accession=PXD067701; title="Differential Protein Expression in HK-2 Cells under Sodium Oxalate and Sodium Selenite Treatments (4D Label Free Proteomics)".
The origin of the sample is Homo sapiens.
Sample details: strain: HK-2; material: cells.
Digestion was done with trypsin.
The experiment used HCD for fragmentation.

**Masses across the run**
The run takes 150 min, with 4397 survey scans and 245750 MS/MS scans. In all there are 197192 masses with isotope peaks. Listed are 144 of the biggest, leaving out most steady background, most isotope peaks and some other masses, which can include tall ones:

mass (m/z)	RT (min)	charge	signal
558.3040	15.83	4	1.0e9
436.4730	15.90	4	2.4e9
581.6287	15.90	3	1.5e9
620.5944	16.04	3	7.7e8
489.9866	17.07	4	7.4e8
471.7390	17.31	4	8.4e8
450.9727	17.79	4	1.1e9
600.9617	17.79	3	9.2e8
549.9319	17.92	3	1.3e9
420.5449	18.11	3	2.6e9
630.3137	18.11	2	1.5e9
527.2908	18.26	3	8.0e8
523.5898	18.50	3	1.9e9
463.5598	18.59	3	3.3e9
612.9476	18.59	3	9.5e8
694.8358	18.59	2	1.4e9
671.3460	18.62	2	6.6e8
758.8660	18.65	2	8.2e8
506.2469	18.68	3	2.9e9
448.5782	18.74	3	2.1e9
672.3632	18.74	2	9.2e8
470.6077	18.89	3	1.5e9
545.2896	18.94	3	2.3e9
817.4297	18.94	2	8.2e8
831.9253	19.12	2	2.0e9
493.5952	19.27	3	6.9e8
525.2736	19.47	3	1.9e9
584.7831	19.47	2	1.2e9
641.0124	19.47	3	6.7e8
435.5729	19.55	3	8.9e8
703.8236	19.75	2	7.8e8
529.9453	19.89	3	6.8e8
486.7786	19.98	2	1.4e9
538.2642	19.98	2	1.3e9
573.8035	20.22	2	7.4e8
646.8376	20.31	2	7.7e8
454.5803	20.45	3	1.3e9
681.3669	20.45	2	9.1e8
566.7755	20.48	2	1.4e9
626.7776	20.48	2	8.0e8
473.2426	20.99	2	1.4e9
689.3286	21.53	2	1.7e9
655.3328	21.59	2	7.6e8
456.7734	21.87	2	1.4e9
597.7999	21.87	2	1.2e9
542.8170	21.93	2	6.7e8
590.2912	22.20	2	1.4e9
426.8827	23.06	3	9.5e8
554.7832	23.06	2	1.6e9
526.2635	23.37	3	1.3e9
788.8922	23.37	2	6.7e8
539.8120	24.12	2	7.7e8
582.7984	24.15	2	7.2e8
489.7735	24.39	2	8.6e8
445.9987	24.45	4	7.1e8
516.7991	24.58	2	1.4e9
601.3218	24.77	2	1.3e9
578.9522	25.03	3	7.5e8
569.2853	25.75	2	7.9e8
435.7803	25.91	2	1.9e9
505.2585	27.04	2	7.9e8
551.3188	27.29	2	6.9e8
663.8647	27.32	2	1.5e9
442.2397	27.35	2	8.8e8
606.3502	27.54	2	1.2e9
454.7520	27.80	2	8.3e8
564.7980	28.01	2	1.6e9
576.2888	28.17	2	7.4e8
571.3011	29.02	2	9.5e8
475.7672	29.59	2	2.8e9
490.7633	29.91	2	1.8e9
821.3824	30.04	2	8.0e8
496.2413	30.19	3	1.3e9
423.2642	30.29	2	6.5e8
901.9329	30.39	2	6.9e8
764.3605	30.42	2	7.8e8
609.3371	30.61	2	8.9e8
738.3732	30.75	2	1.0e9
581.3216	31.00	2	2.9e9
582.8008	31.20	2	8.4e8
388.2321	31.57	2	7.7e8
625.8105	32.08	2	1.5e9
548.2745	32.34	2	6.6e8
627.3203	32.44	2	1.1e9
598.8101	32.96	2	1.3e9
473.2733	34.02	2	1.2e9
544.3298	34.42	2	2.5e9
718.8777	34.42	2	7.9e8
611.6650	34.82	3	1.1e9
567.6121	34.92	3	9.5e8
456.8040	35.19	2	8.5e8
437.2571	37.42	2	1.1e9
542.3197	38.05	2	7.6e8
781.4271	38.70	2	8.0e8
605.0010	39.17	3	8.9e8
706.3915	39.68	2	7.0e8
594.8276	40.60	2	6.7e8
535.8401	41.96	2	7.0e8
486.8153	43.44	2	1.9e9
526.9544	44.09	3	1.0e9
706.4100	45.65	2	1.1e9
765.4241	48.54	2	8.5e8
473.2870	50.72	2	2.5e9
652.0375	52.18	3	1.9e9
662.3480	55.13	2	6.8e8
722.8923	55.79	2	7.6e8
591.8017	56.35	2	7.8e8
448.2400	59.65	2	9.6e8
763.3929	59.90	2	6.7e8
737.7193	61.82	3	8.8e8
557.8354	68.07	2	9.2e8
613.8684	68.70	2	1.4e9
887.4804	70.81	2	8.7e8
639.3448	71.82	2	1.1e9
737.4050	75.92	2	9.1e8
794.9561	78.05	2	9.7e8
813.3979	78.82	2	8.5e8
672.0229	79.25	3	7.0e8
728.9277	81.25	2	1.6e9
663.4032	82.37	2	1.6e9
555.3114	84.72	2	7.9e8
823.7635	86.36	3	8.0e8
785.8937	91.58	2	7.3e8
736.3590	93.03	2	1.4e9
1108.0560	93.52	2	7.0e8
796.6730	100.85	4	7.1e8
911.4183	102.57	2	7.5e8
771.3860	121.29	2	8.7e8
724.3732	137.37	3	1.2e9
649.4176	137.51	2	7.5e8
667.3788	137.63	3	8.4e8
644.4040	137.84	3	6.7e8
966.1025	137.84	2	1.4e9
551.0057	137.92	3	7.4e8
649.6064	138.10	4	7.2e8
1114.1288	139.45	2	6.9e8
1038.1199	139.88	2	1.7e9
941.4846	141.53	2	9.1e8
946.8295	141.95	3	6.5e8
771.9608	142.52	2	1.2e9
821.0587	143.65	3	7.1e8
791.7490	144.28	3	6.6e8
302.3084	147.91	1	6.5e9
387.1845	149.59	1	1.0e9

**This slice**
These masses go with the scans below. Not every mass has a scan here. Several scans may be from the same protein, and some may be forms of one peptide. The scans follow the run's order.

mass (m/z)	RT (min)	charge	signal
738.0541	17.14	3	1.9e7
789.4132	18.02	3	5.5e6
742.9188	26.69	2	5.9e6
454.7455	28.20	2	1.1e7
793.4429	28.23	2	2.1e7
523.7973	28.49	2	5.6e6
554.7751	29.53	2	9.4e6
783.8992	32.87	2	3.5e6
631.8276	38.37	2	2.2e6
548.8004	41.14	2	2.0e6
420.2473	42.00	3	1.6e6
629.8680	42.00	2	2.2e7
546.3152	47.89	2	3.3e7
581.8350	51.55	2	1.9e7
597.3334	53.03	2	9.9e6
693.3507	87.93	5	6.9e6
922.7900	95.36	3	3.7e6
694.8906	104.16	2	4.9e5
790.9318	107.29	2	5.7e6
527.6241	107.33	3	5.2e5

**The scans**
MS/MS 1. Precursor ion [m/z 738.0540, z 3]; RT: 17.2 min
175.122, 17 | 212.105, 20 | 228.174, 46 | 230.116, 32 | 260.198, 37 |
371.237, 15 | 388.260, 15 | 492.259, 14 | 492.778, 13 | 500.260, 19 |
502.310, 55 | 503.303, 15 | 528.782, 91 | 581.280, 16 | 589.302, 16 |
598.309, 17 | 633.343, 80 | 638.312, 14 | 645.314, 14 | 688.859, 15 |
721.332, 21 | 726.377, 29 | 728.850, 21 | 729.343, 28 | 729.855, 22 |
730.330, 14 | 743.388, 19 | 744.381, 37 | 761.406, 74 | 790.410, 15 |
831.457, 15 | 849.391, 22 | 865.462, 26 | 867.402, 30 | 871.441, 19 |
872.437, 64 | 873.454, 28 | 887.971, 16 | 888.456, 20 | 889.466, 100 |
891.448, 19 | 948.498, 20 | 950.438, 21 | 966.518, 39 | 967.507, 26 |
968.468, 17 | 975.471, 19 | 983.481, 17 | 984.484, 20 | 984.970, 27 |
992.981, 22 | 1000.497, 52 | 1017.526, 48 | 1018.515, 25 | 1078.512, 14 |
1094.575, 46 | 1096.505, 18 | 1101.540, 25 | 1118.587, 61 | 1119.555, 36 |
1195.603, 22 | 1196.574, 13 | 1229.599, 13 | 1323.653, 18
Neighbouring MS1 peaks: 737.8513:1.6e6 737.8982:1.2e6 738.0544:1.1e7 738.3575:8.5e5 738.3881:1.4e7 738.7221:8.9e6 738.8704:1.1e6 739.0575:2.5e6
Possible sequences:
1. VKPTGGPGGGGTQTQQQMNQLK - 0.90
Fragment annotation: [(212.105, "int GGP"), (228.174, "b2"), (230.116, "int TQ"), (260.198, "y2"), (371.237, "y3-NH3"), (388.260, "y3"), (502.310, "y4"), (589.302, "b14-H2O++"), (598.309, "b14++"), (633.343, "y5"), (726.377, "b16++"), (744.381, "y6-NH3"), (761.406, "y6"), (790.410, "b17++"), (865.462, "b11"), (872.437, "y7-NH3"), (889.466, "y7"), (948.498, "b12-H2O"), (966.518, "b12"), (968.468, "b20-NH3++"), (984.484, "y20-NH3++"), (992.981, "y20++"), (1000.497, "y8-NH3"), (1017.526, "y8"), (1094.575, "b13"), (1101.540, "y9-NH3"), (1118.587, "y9"), (1195.603, "b14"), (1229.599, "y10-NH3"), (1323.653, "b15")]

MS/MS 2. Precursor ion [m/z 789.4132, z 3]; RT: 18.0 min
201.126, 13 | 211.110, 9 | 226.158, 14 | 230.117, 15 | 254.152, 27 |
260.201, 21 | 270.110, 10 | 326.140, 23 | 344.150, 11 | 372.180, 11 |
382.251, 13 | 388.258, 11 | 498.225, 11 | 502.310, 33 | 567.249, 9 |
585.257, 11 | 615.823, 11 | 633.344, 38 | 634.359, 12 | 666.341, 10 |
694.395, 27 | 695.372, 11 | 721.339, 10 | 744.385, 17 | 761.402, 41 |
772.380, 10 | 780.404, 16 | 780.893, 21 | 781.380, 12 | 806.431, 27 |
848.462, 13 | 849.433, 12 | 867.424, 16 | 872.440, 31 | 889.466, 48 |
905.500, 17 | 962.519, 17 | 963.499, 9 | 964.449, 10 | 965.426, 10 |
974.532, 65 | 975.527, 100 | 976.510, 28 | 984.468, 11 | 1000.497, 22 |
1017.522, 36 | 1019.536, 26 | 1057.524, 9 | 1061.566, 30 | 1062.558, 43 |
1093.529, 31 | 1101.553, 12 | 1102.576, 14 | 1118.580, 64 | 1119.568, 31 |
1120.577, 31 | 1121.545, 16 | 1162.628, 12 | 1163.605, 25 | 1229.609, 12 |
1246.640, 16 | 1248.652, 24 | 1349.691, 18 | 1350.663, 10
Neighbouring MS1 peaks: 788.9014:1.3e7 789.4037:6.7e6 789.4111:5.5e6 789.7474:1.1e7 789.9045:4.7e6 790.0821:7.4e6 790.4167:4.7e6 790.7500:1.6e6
Compared with scan 1, the neutral mass is about 154.08 Da heavier. Shared peaks include that scan's y2, y3, y4, y5, y6, y7, y8 and y9. Shifted by that mass: scan 1's b2 to 382.251 (b4 here), b11 to 1019.536 (b13 here), b12 to 1120.577 (b14 here), b13 to 1248.652 (b15 here), b14 to 1349.691 (b16 here).
Possible sequences:
1. GPVKPTGGPGGGGTQTQQQMNQLK - 0.99
Fragment annotation: [(226.158, "a3"), (230.117, "int TQ"), (254.152, "b3"), (260.201, "y2"), (382.251, "b4"), (388.258, "y3"), (502.310, "y4"), (615.823, "b15-H2O++"), (633.344, "y5"), (666.341, "b16-H2O++"), (694.395, "b8"), (744.385, "y6-NH3"), (761.402, "y6"), (848.462, "b10"), (867.424, "b19++"), (872.440, "y7-NH3"), (889.466, "y7"), (905.500, "b11"), (962.519, "b12"), (984.468, "y20-NH3++"), (1000.497, "y8-NH3"), (1017.522, "y8"), (1019.536, "b13"), (1101.553, "y9-NH3"), (1102.576, "b14-H2O"), (1118.580, "y9"), (1120.577, "b14"), (1229.609, "y10-NH3"), (1246.640, "y10"), (1248.652, "b15"), (1349.691, "b16")]

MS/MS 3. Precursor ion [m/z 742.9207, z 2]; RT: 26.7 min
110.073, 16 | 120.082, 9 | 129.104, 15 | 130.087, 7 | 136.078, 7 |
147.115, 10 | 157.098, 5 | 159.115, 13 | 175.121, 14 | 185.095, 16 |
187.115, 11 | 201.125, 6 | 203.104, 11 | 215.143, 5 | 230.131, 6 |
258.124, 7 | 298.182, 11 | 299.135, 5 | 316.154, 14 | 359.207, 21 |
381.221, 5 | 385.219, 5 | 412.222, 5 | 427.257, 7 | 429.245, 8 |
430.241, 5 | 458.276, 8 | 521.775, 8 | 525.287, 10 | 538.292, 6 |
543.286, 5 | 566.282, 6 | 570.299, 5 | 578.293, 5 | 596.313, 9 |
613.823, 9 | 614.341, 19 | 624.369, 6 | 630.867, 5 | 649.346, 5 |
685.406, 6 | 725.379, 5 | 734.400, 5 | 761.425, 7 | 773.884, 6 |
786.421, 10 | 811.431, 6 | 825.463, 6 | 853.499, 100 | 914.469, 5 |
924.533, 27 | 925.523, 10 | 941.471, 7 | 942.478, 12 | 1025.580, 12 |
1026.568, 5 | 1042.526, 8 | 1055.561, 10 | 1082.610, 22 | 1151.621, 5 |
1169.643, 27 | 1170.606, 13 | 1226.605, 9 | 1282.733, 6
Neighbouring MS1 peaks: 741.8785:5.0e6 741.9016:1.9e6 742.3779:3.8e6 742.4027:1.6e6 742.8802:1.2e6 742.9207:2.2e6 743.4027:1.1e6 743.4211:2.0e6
Possible sequences:
1. TTLSGTAPAAGVVPSR - 0.99
Fragment annotation: [(129.104, "int GV-CO"), (157.098, "int GV"), (175.121, "y1"), (185.095, "b2-H2O"), (201.125, "int LS"), (203.104, "b2"), (215.143, "int TL"), (298.182, "b3-H2O"), (359.207, "y3"), (427.257, "y9++"), (458.276, "y4"), (543.286, "b6-H2O"), (685.406, "y7"), (734.400, "precursor-NH3++"), (853.499, "y9"), (924.533, "y10"), (1025.580, "y11"), (1082.610, "y12"), (1151.621, "y13-H2O"), (1169.643, "y13"), (1282.733, "y14")]

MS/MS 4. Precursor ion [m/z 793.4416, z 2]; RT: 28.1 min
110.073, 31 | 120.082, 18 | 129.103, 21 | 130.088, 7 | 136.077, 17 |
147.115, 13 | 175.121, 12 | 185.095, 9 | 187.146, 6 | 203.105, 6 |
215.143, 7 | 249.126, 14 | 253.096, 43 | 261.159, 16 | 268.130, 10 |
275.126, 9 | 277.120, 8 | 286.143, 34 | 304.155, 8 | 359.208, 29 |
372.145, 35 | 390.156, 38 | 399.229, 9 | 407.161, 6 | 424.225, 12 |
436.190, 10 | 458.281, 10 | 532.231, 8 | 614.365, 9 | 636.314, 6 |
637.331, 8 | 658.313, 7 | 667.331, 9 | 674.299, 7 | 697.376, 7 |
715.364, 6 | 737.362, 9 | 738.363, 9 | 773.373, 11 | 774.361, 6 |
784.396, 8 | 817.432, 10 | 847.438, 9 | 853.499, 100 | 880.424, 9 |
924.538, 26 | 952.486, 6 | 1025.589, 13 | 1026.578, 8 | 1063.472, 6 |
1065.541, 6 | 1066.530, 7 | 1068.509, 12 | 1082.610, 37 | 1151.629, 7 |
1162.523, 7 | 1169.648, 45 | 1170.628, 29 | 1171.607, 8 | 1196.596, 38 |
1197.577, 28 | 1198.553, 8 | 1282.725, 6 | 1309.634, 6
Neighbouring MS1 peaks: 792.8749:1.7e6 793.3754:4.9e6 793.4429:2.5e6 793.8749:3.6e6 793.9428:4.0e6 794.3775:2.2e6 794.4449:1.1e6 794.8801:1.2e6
Compared with scan 3, the neutral mass is about 101.04 Da heavier. Shared peaks include scan 3's y3, y4, y9, y10, y11, y12, y13 and y14.
Possible sequences:
1. TTTLSGTAPAAGVVPSR - 0.99
Fragment annotation: [(175.121, "y1"), (185.095, "b2-H2O"), (203.105, "b2"), (286.143, "b3-H2O"), (304.155, "b3"), (359.208, "y3"), (399.229, "b4-H2O"), (458.281, "y4"), (614.365, "y6"), (715.364, "b8-H2O"), (853.499, "y9"), (924.538, "y10"), (1025.589, "y11"), (1082.610, "y12"), (1151.629, "y13-H2O"), (1169.648, "y13"), (1282.725, "y14")]

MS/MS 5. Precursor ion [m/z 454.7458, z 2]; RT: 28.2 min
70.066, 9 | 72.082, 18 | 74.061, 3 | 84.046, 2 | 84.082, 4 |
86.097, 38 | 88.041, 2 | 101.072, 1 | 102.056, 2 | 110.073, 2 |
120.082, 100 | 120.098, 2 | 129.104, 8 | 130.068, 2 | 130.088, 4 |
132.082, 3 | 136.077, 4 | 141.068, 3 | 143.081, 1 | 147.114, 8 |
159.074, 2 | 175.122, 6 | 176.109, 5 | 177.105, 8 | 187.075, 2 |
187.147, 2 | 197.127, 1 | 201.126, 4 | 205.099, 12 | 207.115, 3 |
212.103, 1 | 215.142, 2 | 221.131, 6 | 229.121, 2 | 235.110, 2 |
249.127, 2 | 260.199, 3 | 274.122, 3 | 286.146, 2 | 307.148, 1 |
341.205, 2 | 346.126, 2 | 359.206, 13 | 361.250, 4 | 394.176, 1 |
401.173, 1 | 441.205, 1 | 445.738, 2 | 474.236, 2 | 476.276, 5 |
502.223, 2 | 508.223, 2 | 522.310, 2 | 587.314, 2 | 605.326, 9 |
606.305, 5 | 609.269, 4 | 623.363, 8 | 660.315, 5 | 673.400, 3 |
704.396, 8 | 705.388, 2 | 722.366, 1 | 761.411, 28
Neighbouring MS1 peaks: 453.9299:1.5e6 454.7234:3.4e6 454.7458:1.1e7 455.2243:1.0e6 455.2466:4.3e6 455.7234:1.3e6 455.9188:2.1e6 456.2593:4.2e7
Possible sequences:
1. FGVEDTLK - 0.99
Fragment annotation: [(72.082, "imm V"), (74.061, "imm T"), (84.046, "imm E-H2O"), (84.082, "imm K-NH3"), (86.097, "imm L/I"), (88.041, "imm D"), (102.056, "imm E"), (120.082, "imm F"), (129.104, "y1-H2O"), (130.088, "y1-NH3"), (147.114, "y1"), (177.105, "a2"), (187.147, "int TL-CO"), (201.126, "int VE-CO"), (205.099, "b2"), (215.142, "int TL"), (229.121, "int VE"), (260.199, "y2"), (346.126, "int EDT"), (361.250, "y3"), (401.173, "int GVED"), (445.738, "precursor-H2O++"), (476.276, "y4"), (587.314, "y5-H2O"), (605.326, "y5"), (704.396, "y6"), (761.411, "y7")]

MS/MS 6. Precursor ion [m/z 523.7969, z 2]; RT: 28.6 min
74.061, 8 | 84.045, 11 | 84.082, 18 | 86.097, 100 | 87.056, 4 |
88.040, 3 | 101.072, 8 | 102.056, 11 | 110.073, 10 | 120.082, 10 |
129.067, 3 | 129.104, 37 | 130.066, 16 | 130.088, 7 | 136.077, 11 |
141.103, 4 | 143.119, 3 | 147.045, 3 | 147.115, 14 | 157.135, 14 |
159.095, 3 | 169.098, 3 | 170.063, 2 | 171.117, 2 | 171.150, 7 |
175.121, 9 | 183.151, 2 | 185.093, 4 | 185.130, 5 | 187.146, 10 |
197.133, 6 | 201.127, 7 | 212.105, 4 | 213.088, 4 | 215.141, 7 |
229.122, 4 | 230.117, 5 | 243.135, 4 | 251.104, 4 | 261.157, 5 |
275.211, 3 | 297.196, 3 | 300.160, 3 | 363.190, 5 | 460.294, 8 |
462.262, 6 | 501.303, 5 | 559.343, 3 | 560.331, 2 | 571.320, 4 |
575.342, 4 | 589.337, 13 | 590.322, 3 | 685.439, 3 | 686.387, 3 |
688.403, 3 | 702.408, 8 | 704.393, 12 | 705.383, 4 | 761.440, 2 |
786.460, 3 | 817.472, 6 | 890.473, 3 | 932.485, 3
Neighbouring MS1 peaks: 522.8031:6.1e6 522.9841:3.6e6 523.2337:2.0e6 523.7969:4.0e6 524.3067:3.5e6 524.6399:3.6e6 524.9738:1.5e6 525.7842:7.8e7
Possible sequences:
1. GATLEIVTDK - 0.90
Fragment annotation: [(74.061, "imm T"), (84.045, "imm E-H2O"), (84.082, "imm K-NH3"), (86.097, "imm L/I"), (88.040, "imm D"), (101.072, "a2"), (102.056, "imm E"), (129.067, "b2"), (129.104, "y1-H2O"), (130.088, "y1-NH3"), (147.115, "y1"), (212.105, "b3-H2O"), (230.117, "b3"), (363.190, "y3"), (462.262, "y4"), (575.342, "y5"), (686.387, "y6-H2O"), (704.393, "y6"), (817.472, "y7")]

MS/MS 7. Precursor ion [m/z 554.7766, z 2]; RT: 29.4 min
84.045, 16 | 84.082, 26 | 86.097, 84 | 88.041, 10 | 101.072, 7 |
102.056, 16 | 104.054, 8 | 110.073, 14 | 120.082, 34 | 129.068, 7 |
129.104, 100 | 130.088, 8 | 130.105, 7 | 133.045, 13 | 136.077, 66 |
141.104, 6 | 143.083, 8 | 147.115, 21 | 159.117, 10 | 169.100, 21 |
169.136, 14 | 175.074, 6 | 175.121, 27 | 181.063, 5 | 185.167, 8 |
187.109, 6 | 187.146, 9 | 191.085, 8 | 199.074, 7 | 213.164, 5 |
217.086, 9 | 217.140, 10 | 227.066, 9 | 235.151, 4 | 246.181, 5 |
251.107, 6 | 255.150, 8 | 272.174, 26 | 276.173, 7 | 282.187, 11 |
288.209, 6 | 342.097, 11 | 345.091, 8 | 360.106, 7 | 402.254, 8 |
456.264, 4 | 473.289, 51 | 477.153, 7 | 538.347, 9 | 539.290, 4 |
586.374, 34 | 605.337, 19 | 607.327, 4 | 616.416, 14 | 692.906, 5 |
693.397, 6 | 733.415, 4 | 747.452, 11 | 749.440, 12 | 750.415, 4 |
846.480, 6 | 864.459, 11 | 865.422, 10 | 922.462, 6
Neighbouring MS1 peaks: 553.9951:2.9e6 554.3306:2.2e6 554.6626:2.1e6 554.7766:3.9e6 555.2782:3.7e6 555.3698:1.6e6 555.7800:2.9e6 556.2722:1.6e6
Possible sequences:
1. EDDYIANLR - 0.99
Fragment annotation: [(84.045, "imm E-H2O"), (86.097, "imm L/I"), (88.041, "imm D"), (102.056, "a1"), (136.077, "imm Y"), (175.121, "y1"), (217.086, "a2"), (227.066, "b2-H2O"), (288.209, "y2"), (342.097, "b3-H2O"), (360.106, "b3"), (402.254, "y3"), (456.264, "y4-NH3"), (473.289, "y4"), (586.374, "y5"), (749.440, "y6")]

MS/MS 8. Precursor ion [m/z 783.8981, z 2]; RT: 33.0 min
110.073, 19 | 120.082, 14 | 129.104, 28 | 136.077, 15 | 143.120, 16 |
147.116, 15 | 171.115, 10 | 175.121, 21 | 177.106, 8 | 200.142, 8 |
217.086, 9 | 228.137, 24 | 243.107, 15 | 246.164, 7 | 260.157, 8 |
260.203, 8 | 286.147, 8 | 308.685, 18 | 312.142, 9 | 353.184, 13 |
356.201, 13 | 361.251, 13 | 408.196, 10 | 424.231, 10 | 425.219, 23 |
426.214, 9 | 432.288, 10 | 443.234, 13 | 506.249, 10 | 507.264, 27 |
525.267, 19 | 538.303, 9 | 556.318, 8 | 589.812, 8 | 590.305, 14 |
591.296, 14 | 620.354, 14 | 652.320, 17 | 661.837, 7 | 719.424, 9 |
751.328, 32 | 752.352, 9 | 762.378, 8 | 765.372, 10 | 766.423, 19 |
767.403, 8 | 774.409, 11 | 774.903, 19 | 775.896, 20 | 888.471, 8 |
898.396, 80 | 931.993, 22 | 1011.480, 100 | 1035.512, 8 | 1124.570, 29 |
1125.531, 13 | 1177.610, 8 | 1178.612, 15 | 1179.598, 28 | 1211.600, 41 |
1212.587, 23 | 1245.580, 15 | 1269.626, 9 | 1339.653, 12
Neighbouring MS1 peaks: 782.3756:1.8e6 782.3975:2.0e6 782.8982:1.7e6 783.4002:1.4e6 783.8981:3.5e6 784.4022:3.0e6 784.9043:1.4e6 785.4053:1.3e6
Possible sequences:
1. INQSIIFC[Carbamidomethyl]NSSQR - 0.99
Fragment annotation: [(120.082, "imm F"), (175.121, "y1"), (200.142, "a2"), (228.137, "b2"), (356.201, "b3"), (425.219, "b4-H2O"), (443.234, "b4"), (506.249, "y8++"), (538.303, "b5-H2O"), (556.318, "b5"), (591.296, "y5"), (751.328, "y6"), (774.903, "precursor-H2O++"), (898.396, "y7"), (1011.480, "y8"), (1124.570, "y9"), (1211.600, "y10"), (1339.653, "y11")]

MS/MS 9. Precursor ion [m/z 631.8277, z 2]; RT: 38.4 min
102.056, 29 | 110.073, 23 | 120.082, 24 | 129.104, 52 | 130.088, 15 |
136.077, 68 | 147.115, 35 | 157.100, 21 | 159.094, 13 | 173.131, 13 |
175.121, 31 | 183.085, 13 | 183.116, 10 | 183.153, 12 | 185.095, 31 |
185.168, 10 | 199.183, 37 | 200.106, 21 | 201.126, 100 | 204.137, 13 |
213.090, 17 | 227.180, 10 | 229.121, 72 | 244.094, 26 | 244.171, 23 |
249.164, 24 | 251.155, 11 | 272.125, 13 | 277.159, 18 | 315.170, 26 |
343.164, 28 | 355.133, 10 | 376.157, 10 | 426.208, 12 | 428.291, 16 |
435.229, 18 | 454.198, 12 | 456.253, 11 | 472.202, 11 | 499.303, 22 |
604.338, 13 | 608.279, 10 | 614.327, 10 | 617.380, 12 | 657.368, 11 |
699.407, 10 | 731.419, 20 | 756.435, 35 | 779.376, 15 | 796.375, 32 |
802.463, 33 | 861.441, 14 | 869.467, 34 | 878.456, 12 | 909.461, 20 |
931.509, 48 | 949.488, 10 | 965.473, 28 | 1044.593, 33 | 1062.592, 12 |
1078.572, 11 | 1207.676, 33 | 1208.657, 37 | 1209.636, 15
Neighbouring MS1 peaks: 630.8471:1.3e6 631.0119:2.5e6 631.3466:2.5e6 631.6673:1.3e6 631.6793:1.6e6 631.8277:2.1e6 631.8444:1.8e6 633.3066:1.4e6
Possible sequences:
1. SPLSETEMALGK - 0.35
Fragment annotation: [(102.056, "imm E"), (129.104, "y1-H2O"), (130.088, "y1-NH3"), (147.115, "y1"), (157.100, "a2"), (185.095, "b2"), (204.137, "y2"), (965.473, "y9")]

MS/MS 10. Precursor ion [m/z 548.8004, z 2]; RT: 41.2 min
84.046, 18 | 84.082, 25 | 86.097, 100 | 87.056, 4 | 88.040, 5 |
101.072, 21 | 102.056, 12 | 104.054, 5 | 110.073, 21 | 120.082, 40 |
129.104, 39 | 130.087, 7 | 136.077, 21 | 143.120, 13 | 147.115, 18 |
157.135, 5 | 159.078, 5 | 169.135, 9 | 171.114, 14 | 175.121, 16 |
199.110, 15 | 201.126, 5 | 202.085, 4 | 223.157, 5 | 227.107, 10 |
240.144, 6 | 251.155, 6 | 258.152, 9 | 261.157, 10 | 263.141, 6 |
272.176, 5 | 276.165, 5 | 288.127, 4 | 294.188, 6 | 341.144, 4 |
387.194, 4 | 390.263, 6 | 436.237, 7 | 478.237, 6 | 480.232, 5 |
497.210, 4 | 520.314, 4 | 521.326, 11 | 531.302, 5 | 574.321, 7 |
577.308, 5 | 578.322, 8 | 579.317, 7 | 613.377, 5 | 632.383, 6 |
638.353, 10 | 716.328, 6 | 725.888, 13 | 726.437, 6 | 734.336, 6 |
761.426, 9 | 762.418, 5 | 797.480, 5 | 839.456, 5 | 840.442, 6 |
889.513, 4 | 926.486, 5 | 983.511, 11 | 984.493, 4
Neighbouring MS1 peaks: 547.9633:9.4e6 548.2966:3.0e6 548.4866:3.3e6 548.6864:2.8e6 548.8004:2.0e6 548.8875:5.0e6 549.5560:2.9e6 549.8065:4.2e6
Possible sequences:
1. IGSGGFGQVFK - 0.90
Fragment annotation: [(84.046, "imm Q-NH3"), (84.082, "imm K-NH3"), (86.097, "imm L/I"), (101.072, "imm Q"), (120.082, "imm F"), (129.104, "y1-H2O"), (130.087, "y1-NH3"), (143.120, "a2"), (147.115, "y1"), (171.114, "b2"), (202.085, "int GSG"), (258.152, "b3"), (294.188, "y2"), (839.456, "y8"), (926.486, "y9"), (983.511, "y10")]

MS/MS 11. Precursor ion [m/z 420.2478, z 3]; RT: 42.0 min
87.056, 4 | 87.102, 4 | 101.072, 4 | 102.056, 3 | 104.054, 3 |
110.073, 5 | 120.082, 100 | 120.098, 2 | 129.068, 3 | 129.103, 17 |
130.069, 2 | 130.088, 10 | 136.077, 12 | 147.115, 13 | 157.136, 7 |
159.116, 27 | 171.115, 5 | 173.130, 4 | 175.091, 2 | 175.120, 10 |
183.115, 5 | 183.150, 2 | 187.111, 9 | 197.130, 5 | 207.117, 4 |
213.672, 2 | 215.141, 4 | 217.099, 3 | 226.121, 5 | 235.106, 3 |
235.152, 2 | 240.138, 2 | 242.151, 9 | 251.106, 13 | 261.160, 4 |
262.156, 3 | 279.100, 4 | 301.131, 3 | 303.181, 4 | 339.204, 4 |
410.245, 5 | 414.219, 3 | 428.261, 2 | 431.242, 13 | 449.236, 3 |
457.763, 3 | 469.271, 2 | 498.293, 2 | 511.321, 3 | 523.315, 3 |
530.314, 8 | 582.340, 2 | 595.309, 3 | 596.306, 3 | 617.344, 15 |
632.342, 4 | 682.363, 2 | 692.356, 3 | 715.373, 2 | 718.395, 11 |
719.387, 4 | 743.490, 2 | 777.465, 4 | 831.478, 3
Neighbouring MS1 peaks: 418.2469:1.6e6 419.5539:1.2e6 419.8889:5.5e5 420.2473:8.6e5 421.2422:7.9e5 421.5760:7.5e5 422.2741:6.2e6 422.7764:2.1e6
Possible sequences:
1. SVLGAITSVQQR - 0.99
Fragment annotation: [(101.072, "imm Q"), (159.116, "a2"), (175.120, "y1"), (187.111, "b2"), (242.151, "int LGA"), (303.181, "y2"), (339.204, "b4-H2O"), (410.245, "b5-H2O"), (414.219, "y3-NH3"), (431.242, "y3"), (530.314, "y4"), (617.344, "y5"), (718.395, "y6"), (831.478, "y7")]

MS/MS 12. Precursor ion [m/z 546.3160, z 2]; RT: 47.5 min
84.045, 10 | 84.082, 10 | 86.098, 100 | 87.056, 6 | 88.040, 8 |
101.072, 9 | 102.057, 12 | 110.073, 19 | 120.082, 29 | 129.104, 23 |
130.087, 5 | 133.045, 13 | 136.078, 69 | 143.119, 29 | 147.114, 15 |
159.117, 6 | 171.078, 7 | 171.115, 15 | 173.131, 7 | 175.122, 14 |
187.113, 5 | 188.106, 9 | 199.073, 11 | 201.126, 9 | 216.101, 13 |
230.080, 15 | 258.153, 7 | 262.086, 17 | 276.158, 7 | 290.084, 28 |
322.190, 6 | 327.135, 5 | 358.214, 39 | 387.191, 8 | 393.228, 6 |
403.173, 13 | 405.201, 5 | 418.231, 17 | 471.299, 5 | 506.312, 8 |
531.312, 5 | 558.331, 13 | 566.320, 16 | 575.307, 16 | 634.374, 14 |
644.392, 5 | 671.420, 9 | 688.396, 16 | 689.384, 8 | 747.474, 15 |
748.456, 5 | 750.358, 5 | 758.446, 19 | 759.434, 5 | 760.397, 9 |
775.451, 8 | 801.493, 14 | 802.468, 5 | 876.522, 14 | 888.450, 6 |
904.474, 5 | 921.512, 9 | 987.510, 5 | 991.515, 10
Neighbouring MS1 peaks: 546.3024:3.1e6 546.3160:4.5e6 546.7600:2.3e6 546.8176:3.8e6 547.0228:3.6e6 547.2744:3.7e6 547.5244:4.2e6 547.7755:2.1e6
Possible sequences:
1. GLYSISLPNK - 0.99
Fragment annotation: [(84.082, "imm K-NH3"), (86.098, "imm L/I"), (87.056, "imm N"), (129.104, "y1-H2O"), (130.087, "y1-NH3"), (136.078, "imm Y"), (143.119, "a2"), (147.114, "y1"), (171.115, "b2"), (358.214, "y3"), (471.299, "y4"), (558.331, "y5"), (671.420, "y6"), (758.446, "y7"), (904.474, "y8-NH3"), (921.512, "y8")]

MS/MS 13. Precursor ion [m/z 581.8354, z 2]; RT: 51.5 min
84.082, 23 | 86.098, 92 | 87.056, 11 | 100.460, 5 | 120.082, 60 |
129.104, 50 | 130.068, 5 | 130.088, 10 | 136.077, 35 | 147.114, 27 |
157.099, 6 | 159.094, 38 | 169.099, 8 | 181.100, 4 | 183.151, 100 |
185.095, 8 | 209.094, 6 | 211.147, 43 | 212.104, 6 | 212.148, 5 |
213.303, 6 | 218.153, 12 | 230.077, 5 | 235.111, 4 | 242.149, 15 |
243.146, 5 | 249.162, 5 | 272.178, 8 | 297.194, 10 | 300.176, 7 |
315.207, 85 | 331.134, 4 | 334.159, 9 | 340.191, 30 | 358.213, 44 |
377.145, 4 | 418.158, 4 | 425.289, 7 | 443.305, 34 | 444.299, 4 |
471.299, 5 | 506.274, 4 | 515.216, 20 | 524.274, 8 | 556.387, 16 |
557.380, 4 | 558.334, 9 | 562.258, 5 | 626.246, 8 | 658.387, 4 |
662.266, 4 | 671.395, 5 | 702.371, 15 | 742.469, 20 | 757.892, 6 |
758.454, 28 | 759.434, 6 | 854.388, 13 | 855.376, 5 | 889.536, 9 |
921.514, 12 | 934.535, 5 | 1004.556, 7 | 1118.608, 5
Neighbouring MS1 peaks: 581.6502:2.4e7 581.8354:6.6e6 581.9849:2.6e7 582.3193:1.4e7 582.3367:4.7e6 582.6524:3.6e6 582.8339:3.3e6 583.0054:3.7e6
Against scan 12, this peptide measures about 71.04 Da heavier. Shared peaks include scan 12's y1, y3, y4, y5, y7 and y8. Shifted by that mass: scan 12's b2 to 242.149 (b3 here).
Possible sequences:
1. AGLYSISLPNK - 0.99
Fragment annotation: [(84.082, "imm K-NH3"), (86.098, "imm L/I"), (87.056, "imm N"), (129.104, "y1-H2O"), (130.088, "y1-NH3"), (136.077, "imm Y"), (147.114, "y1"), (242.149, "b3"), (243.146, "y2-H2O"), (358.213, "y3"), (471.299, "y4"), (558.334, "y5"), (758.454, "y7"), (921.514, "y8")]

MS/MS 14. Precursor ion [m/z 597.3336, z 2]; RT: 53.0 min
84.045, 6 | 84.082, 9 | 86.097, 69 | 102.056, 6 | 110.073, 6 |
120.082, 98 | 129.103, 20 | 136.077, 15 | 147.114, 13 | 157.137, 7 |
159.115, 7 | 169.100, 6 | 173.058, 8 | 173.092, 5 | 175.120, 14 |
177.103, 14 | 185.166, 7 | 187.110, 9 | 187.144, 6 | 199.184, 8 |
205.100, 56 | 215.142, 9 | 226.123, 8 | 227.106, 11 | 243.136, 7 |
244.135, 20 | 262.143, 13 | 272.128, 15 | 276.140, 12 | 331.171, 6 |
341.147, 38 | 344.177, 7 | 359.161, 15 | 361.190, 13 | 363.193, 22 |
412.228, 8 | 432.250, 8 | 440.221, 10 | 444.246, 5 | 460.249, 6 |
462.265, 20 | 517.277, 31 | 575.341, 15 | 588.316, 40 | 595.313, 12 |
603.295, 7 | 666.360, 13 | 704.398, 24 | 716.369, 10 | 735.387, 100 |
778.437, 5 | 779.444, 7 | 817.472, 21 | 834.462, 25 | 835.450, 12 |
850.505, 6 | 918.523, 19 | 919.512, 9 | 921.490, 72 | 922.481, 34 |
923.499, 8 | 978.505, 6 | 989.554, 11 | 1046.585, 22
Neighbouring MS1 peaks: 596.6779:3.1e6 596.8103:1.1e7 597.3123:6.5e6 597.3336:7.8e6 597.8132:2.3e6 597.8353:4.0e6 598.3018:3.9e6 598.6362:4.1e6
Relative to scan 6, the neutral mass is about 147.07 Da heavier. Recurring here: that scan's y1, y3, y4, y5, y6 and y7. Moved by the same mass: that scan's b2 to 276.140 (b3 here).
Possible sequences:
1. FGATLEIVTDK - 0.99
Fragment annotation: [(84.045, "imm E-H2O"), (84.082, "imm K-NH3"), (86.097, "imm L/I"), (102.056, "imm E"), (120.082, "imm F"), (129.103, "y1-H2O"), (147.114, "y1"), (177.103, "a2"), (205.100, "b2"), (244.135, "y2-H2O"), (262.143, "y2"), (276.140, "b3"), (344.177, "y6-NH3++"), (363.193, "y3"), (444.246, "y4-H2O"), (462.265, "y4"), (575.341, "y5"), (588.316, "precursor-H2O++"), (704.398, "y6"), (817.472, "y7"), (918.523, "y8"), (989.554, "y9"), (1046.585, "y10")]

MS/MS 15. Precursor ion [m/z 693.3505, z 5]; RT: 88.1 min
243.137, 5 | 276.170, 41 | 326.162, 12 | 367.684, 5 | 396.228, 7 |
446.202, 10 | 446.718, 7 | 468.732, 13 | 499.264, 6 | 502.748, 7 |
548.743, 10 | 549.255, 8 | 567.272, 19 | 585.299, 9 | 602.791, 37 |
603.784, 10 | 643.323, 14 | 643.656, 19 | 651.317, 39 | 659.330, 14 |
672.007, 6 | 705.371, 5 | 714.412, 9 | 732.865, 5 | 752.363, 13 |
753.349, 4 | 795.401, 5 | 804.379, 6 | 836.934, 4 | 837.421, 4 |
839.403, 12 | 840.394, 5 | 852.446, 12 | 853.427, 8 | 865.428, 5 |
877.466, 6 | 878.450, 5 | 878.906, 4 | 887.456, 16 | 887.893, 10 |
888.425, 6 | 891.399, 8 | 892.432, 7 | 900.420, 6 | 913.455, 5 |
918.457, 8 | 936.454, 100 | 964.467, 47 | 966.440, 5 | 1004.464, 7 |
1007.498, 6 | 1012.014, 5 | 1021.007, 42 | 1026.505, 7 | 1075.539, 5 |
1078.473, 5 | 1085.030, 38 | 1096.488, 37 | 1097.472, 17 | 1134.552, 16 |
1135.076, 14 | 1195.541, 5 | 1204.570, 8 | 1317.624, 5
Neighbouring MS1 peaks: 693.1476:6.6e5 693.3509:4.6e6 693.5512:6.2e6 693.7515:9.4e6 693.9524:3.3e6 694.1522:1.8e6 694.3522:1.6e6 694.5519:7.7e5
Possible sequences: unknown

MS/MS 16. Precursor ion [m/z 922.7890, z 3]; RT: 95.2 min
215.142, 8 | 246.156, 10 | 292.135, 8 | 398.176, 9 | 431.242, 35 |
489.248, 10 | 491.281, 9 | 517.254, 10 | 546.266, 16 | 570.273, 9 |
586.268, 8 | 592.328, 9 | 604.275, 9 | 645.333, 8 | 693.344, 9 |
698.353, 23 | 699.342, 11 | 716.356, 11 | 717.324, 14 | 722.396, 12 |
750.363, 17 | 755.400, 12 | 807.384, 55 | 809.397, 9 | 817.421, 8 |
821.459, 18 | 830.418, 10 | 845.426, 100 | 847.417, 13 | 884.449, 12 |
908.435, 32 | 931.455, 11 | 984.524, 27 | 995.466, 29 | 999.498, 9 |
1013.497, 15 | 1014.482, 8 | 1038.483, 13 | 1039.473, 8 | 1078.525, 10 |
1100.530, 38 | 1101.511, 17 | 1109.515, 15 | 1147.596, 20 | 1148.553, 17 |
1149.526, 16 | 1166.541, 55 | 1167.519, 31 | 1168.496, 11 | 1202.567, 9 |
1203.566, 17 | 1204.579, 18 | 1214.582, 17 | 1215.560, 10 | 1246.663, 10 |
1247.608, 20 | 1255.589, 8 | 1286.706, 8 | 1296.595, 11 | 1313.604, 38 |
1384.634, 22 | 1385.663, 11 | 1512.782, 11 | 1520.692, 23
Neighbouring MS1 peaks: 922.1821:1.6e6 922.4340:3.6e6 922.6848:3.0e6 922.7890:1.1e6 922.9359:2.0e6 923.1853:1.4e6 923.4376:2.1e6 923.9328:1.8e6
Possible sequences:
1. VTDHLGVVYYVGDTFSEEYTGSSLK - 0.90
Fragment annotation: [(491.281, "y5"), (592.328, "y6"), (722.396, "b7"), (755.400, "y7"), (821.459, "b8"), (884.449, "y8"), (984.524, "b9"), (995.466, "y9-H2O"), (1013.497, "y9"), (1014.482, "y18-NH3++"), (1100.530, "y10"), (1147.596, "b10"), (1148.553, "y21-H2O++"), (1246.663, "b11"), (1247.608, "y11"), (1520.692, "y14")]
Another precursor seems to contribute: KPGAGDTAFPGTGGFSATFDYQQAFGNSTGGFDGQAR [z=4] - y4 431.242, y5 546.266, y6 693.344, b8 698.353, y7 750.363, y8 807.384, b9 845.426, y9 908.435, b11 999.498, y11 1109.515, y13 1313.604, y14 1384.634

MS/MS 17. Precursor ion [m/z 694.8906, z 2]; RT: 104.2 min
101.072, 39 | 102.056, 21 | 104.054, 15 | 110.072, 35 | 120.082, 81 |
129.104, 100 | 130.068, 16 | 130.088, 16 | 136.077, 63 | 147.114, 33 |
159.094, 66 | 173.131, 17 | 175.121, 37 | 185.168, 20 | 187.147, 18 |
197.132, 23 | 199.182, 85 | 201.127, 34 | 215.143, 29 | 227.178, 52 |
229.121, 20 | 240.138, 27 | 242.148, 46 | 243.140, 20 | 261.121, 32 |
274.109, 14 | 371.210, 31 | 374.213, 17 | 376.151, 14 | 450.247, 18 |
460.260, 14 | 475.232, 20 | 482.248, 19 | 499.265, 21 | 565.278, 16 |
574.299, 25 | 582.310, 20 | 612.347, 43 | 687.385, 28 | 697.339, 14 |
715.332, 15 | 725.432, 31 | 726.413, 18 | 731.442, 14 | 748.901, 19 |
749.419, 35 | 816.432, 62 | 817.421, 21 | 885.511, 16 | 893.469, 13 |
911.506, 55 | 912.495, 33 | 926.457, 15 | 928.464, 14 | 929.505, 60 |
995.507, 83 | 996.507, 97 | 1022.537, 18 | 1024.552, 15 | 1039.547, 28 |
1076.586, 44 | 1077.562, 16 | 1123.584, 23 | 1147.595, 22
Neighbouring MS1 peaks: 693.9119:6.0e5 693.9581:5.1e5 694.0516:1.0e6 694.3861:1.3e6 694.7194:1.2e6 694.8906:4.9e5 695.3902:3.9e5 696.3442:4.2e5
Possible sequences:
1. AGLAFIELVNEGR - 0.99
Fragment annotation: [(101.072, "a2"), (102.056, "imm E"), (120.082, "imm F"), (175.121, "y1"), (242.148, "b3"), (460.260, "b5"), (475.232, "y4"), (574.299, "y5"), (687.385, "y6"), (816.432, "y7"), (911.506, "y8-H2O"), (912.495, "y8-NH3"), (929.505, "y8"), (1076.586, "y9")]

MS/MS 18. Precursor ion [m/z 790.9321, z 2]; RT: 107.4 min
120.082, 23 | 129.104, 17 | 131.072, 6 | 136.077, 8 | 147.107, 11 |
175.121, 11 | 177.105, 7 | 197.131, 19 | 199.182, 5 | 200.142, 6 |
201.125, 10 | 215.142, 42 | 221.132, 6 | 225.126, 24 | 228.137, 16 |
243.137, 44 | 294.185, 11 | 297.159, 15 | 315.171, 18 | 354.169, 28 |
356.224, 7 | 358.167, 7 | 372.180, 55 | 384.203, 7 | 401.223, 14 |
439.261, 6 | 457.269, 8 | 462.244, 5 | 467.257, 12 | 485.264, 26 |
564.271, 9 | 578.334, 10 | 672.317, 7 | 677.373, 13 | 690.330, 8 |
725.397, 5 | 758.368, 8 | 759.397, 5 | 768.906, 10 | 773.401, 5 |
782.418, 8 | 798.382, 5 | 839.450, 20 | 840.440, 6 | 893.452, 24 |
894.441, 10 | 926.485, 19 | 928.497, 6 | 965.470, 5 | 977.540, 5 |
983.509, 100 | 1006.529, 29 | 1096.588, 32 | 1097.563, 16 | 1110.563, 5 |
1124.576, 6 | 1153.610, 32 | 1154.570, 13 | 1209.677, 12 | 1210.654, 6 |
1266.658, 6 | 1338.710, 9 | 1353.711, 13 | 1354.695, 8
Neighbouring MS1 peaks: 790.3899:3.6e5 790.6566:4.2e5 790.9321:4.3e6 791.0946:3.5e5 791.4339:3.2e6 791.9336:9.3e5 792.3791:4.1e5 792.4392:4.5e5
Against scan 10, the neutral mass is about 484.26 Da heavier. Shared peaks include scan 10's y2, y8, y9 and y10.
Possible sequences:
1. EIELIGSGGFGQVFK - 0.99
Fragment annotation: [(120.082, "imm F"), (129.104, "y1-H2O"), (200.142, "int QV-CO"), (215.142, "a2"), (225.126, "b2-H2O"), (228.137, "int QV"), (243.137, "b2"), (294.185, "y2"), (315.171, "int IGSG"), (354.169, "b3-H2O"), (372.180, "b3"), (457.269, "a4"), (467.257, "b4-H2O"), (485.264, "b4"), (578.334, "y5"), (725.397, "y6"), (782.418, "y7"), (839.450, "y8"), (926.485, "y9"), (983.509, "y10"), (1096.588, "y11"), (1209.677, "y12"), (1338.710, "y13")]

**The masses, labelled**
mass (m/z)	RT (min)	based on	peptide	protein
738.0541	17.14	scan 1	VKPTGGPGGGGTQTQQQMNQLK	DDX6
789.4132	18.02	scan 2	GPVKPTGGPGGGGTQTQQQMNQLK	DDX6
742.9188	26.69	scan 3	TTLSGTAPAAGVVPSR	MAP4
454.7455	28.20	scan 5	FGVEDTLK	ETF1
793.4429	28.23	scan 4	TTTLSGTAPAAGVVPSR	MAP4
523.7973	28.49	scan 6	GATLEIVTDK	ETF1
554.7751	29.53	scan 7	EDDYIANLR	DNAJB12
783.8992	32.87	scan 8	INQSIIFC[Carbamidomethyl]NSSQR	DDX6
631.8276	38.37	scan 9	SPLSETEMALGK (only a guess)	MAP4, if the peptide is right
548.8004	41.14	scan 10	IGSGGFGQVFK	EIF2AK2
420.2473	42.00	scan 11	SVLGAITSVQQR	ETF1
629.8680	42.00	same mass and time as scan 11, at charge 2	SVLGAITSVQQR	ETF1
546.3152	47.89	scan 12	GLYSISLPNK	HACD2
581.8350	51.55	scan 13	AGLYSISLPNK	HACD2
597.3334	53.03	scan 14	FGATLEIVTDK	ETF1
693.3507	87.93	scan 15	no label	-
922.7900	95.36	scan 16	VTDHLGVVYYVGDTFSEEYTGSSLK	DNAJB12
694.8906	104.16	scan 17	AGLAFIELVNEGR	LRBA
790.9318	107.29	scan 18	EIELIGSGGFGQVFK	EIF2AK2
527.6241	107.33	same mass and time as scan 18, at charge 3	EIELIGSGGFGQVFK	EIF2AK2

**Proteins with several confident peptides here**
- Scans 1, 2 and 8: 3 peptides of Probable ATP-dependent RNA helicase DDX6 (DDX6, P26196). These scans cover residues 23-46 and 334-346 of its 483 residues.
- Scans 3 and 4: 2 peptides of Microtubule-associated protein 4 (MAP4, P27816). These scans cover residues 872-888 of its 1152 residues. Scan 9 may belong here too.
- Scans 5, 6, 11 and 14: 4 peptides of Eukaryotic peptide chain release factor subunit 1 (ETF1, P62495). These scans cover residues 70-81, 303-310 and 385-395 of its 437 residues.
- Scans 7 and 16: 2 peptides of DnaJ homolog subfamily B member 12 (DNAJB12, Q9NXW2). These scans cover residues 287-311 and 318-326 of its 375 residues.
- Scans 10 and 18: 2 peptides of Interferon-induced, double-stranded RNA-activated protein kinase (EIF2AK2, P19525). These scans cover residues 269-283 of its 551 residues.
- Scans 12 and 13: 2 peptides of Very-long-chain (3R)-3-hydroxyacyl-CoA dehydratase 2 (HACD2, Q6Y1H2). These scans cover residues 197-207 of its 254 residues.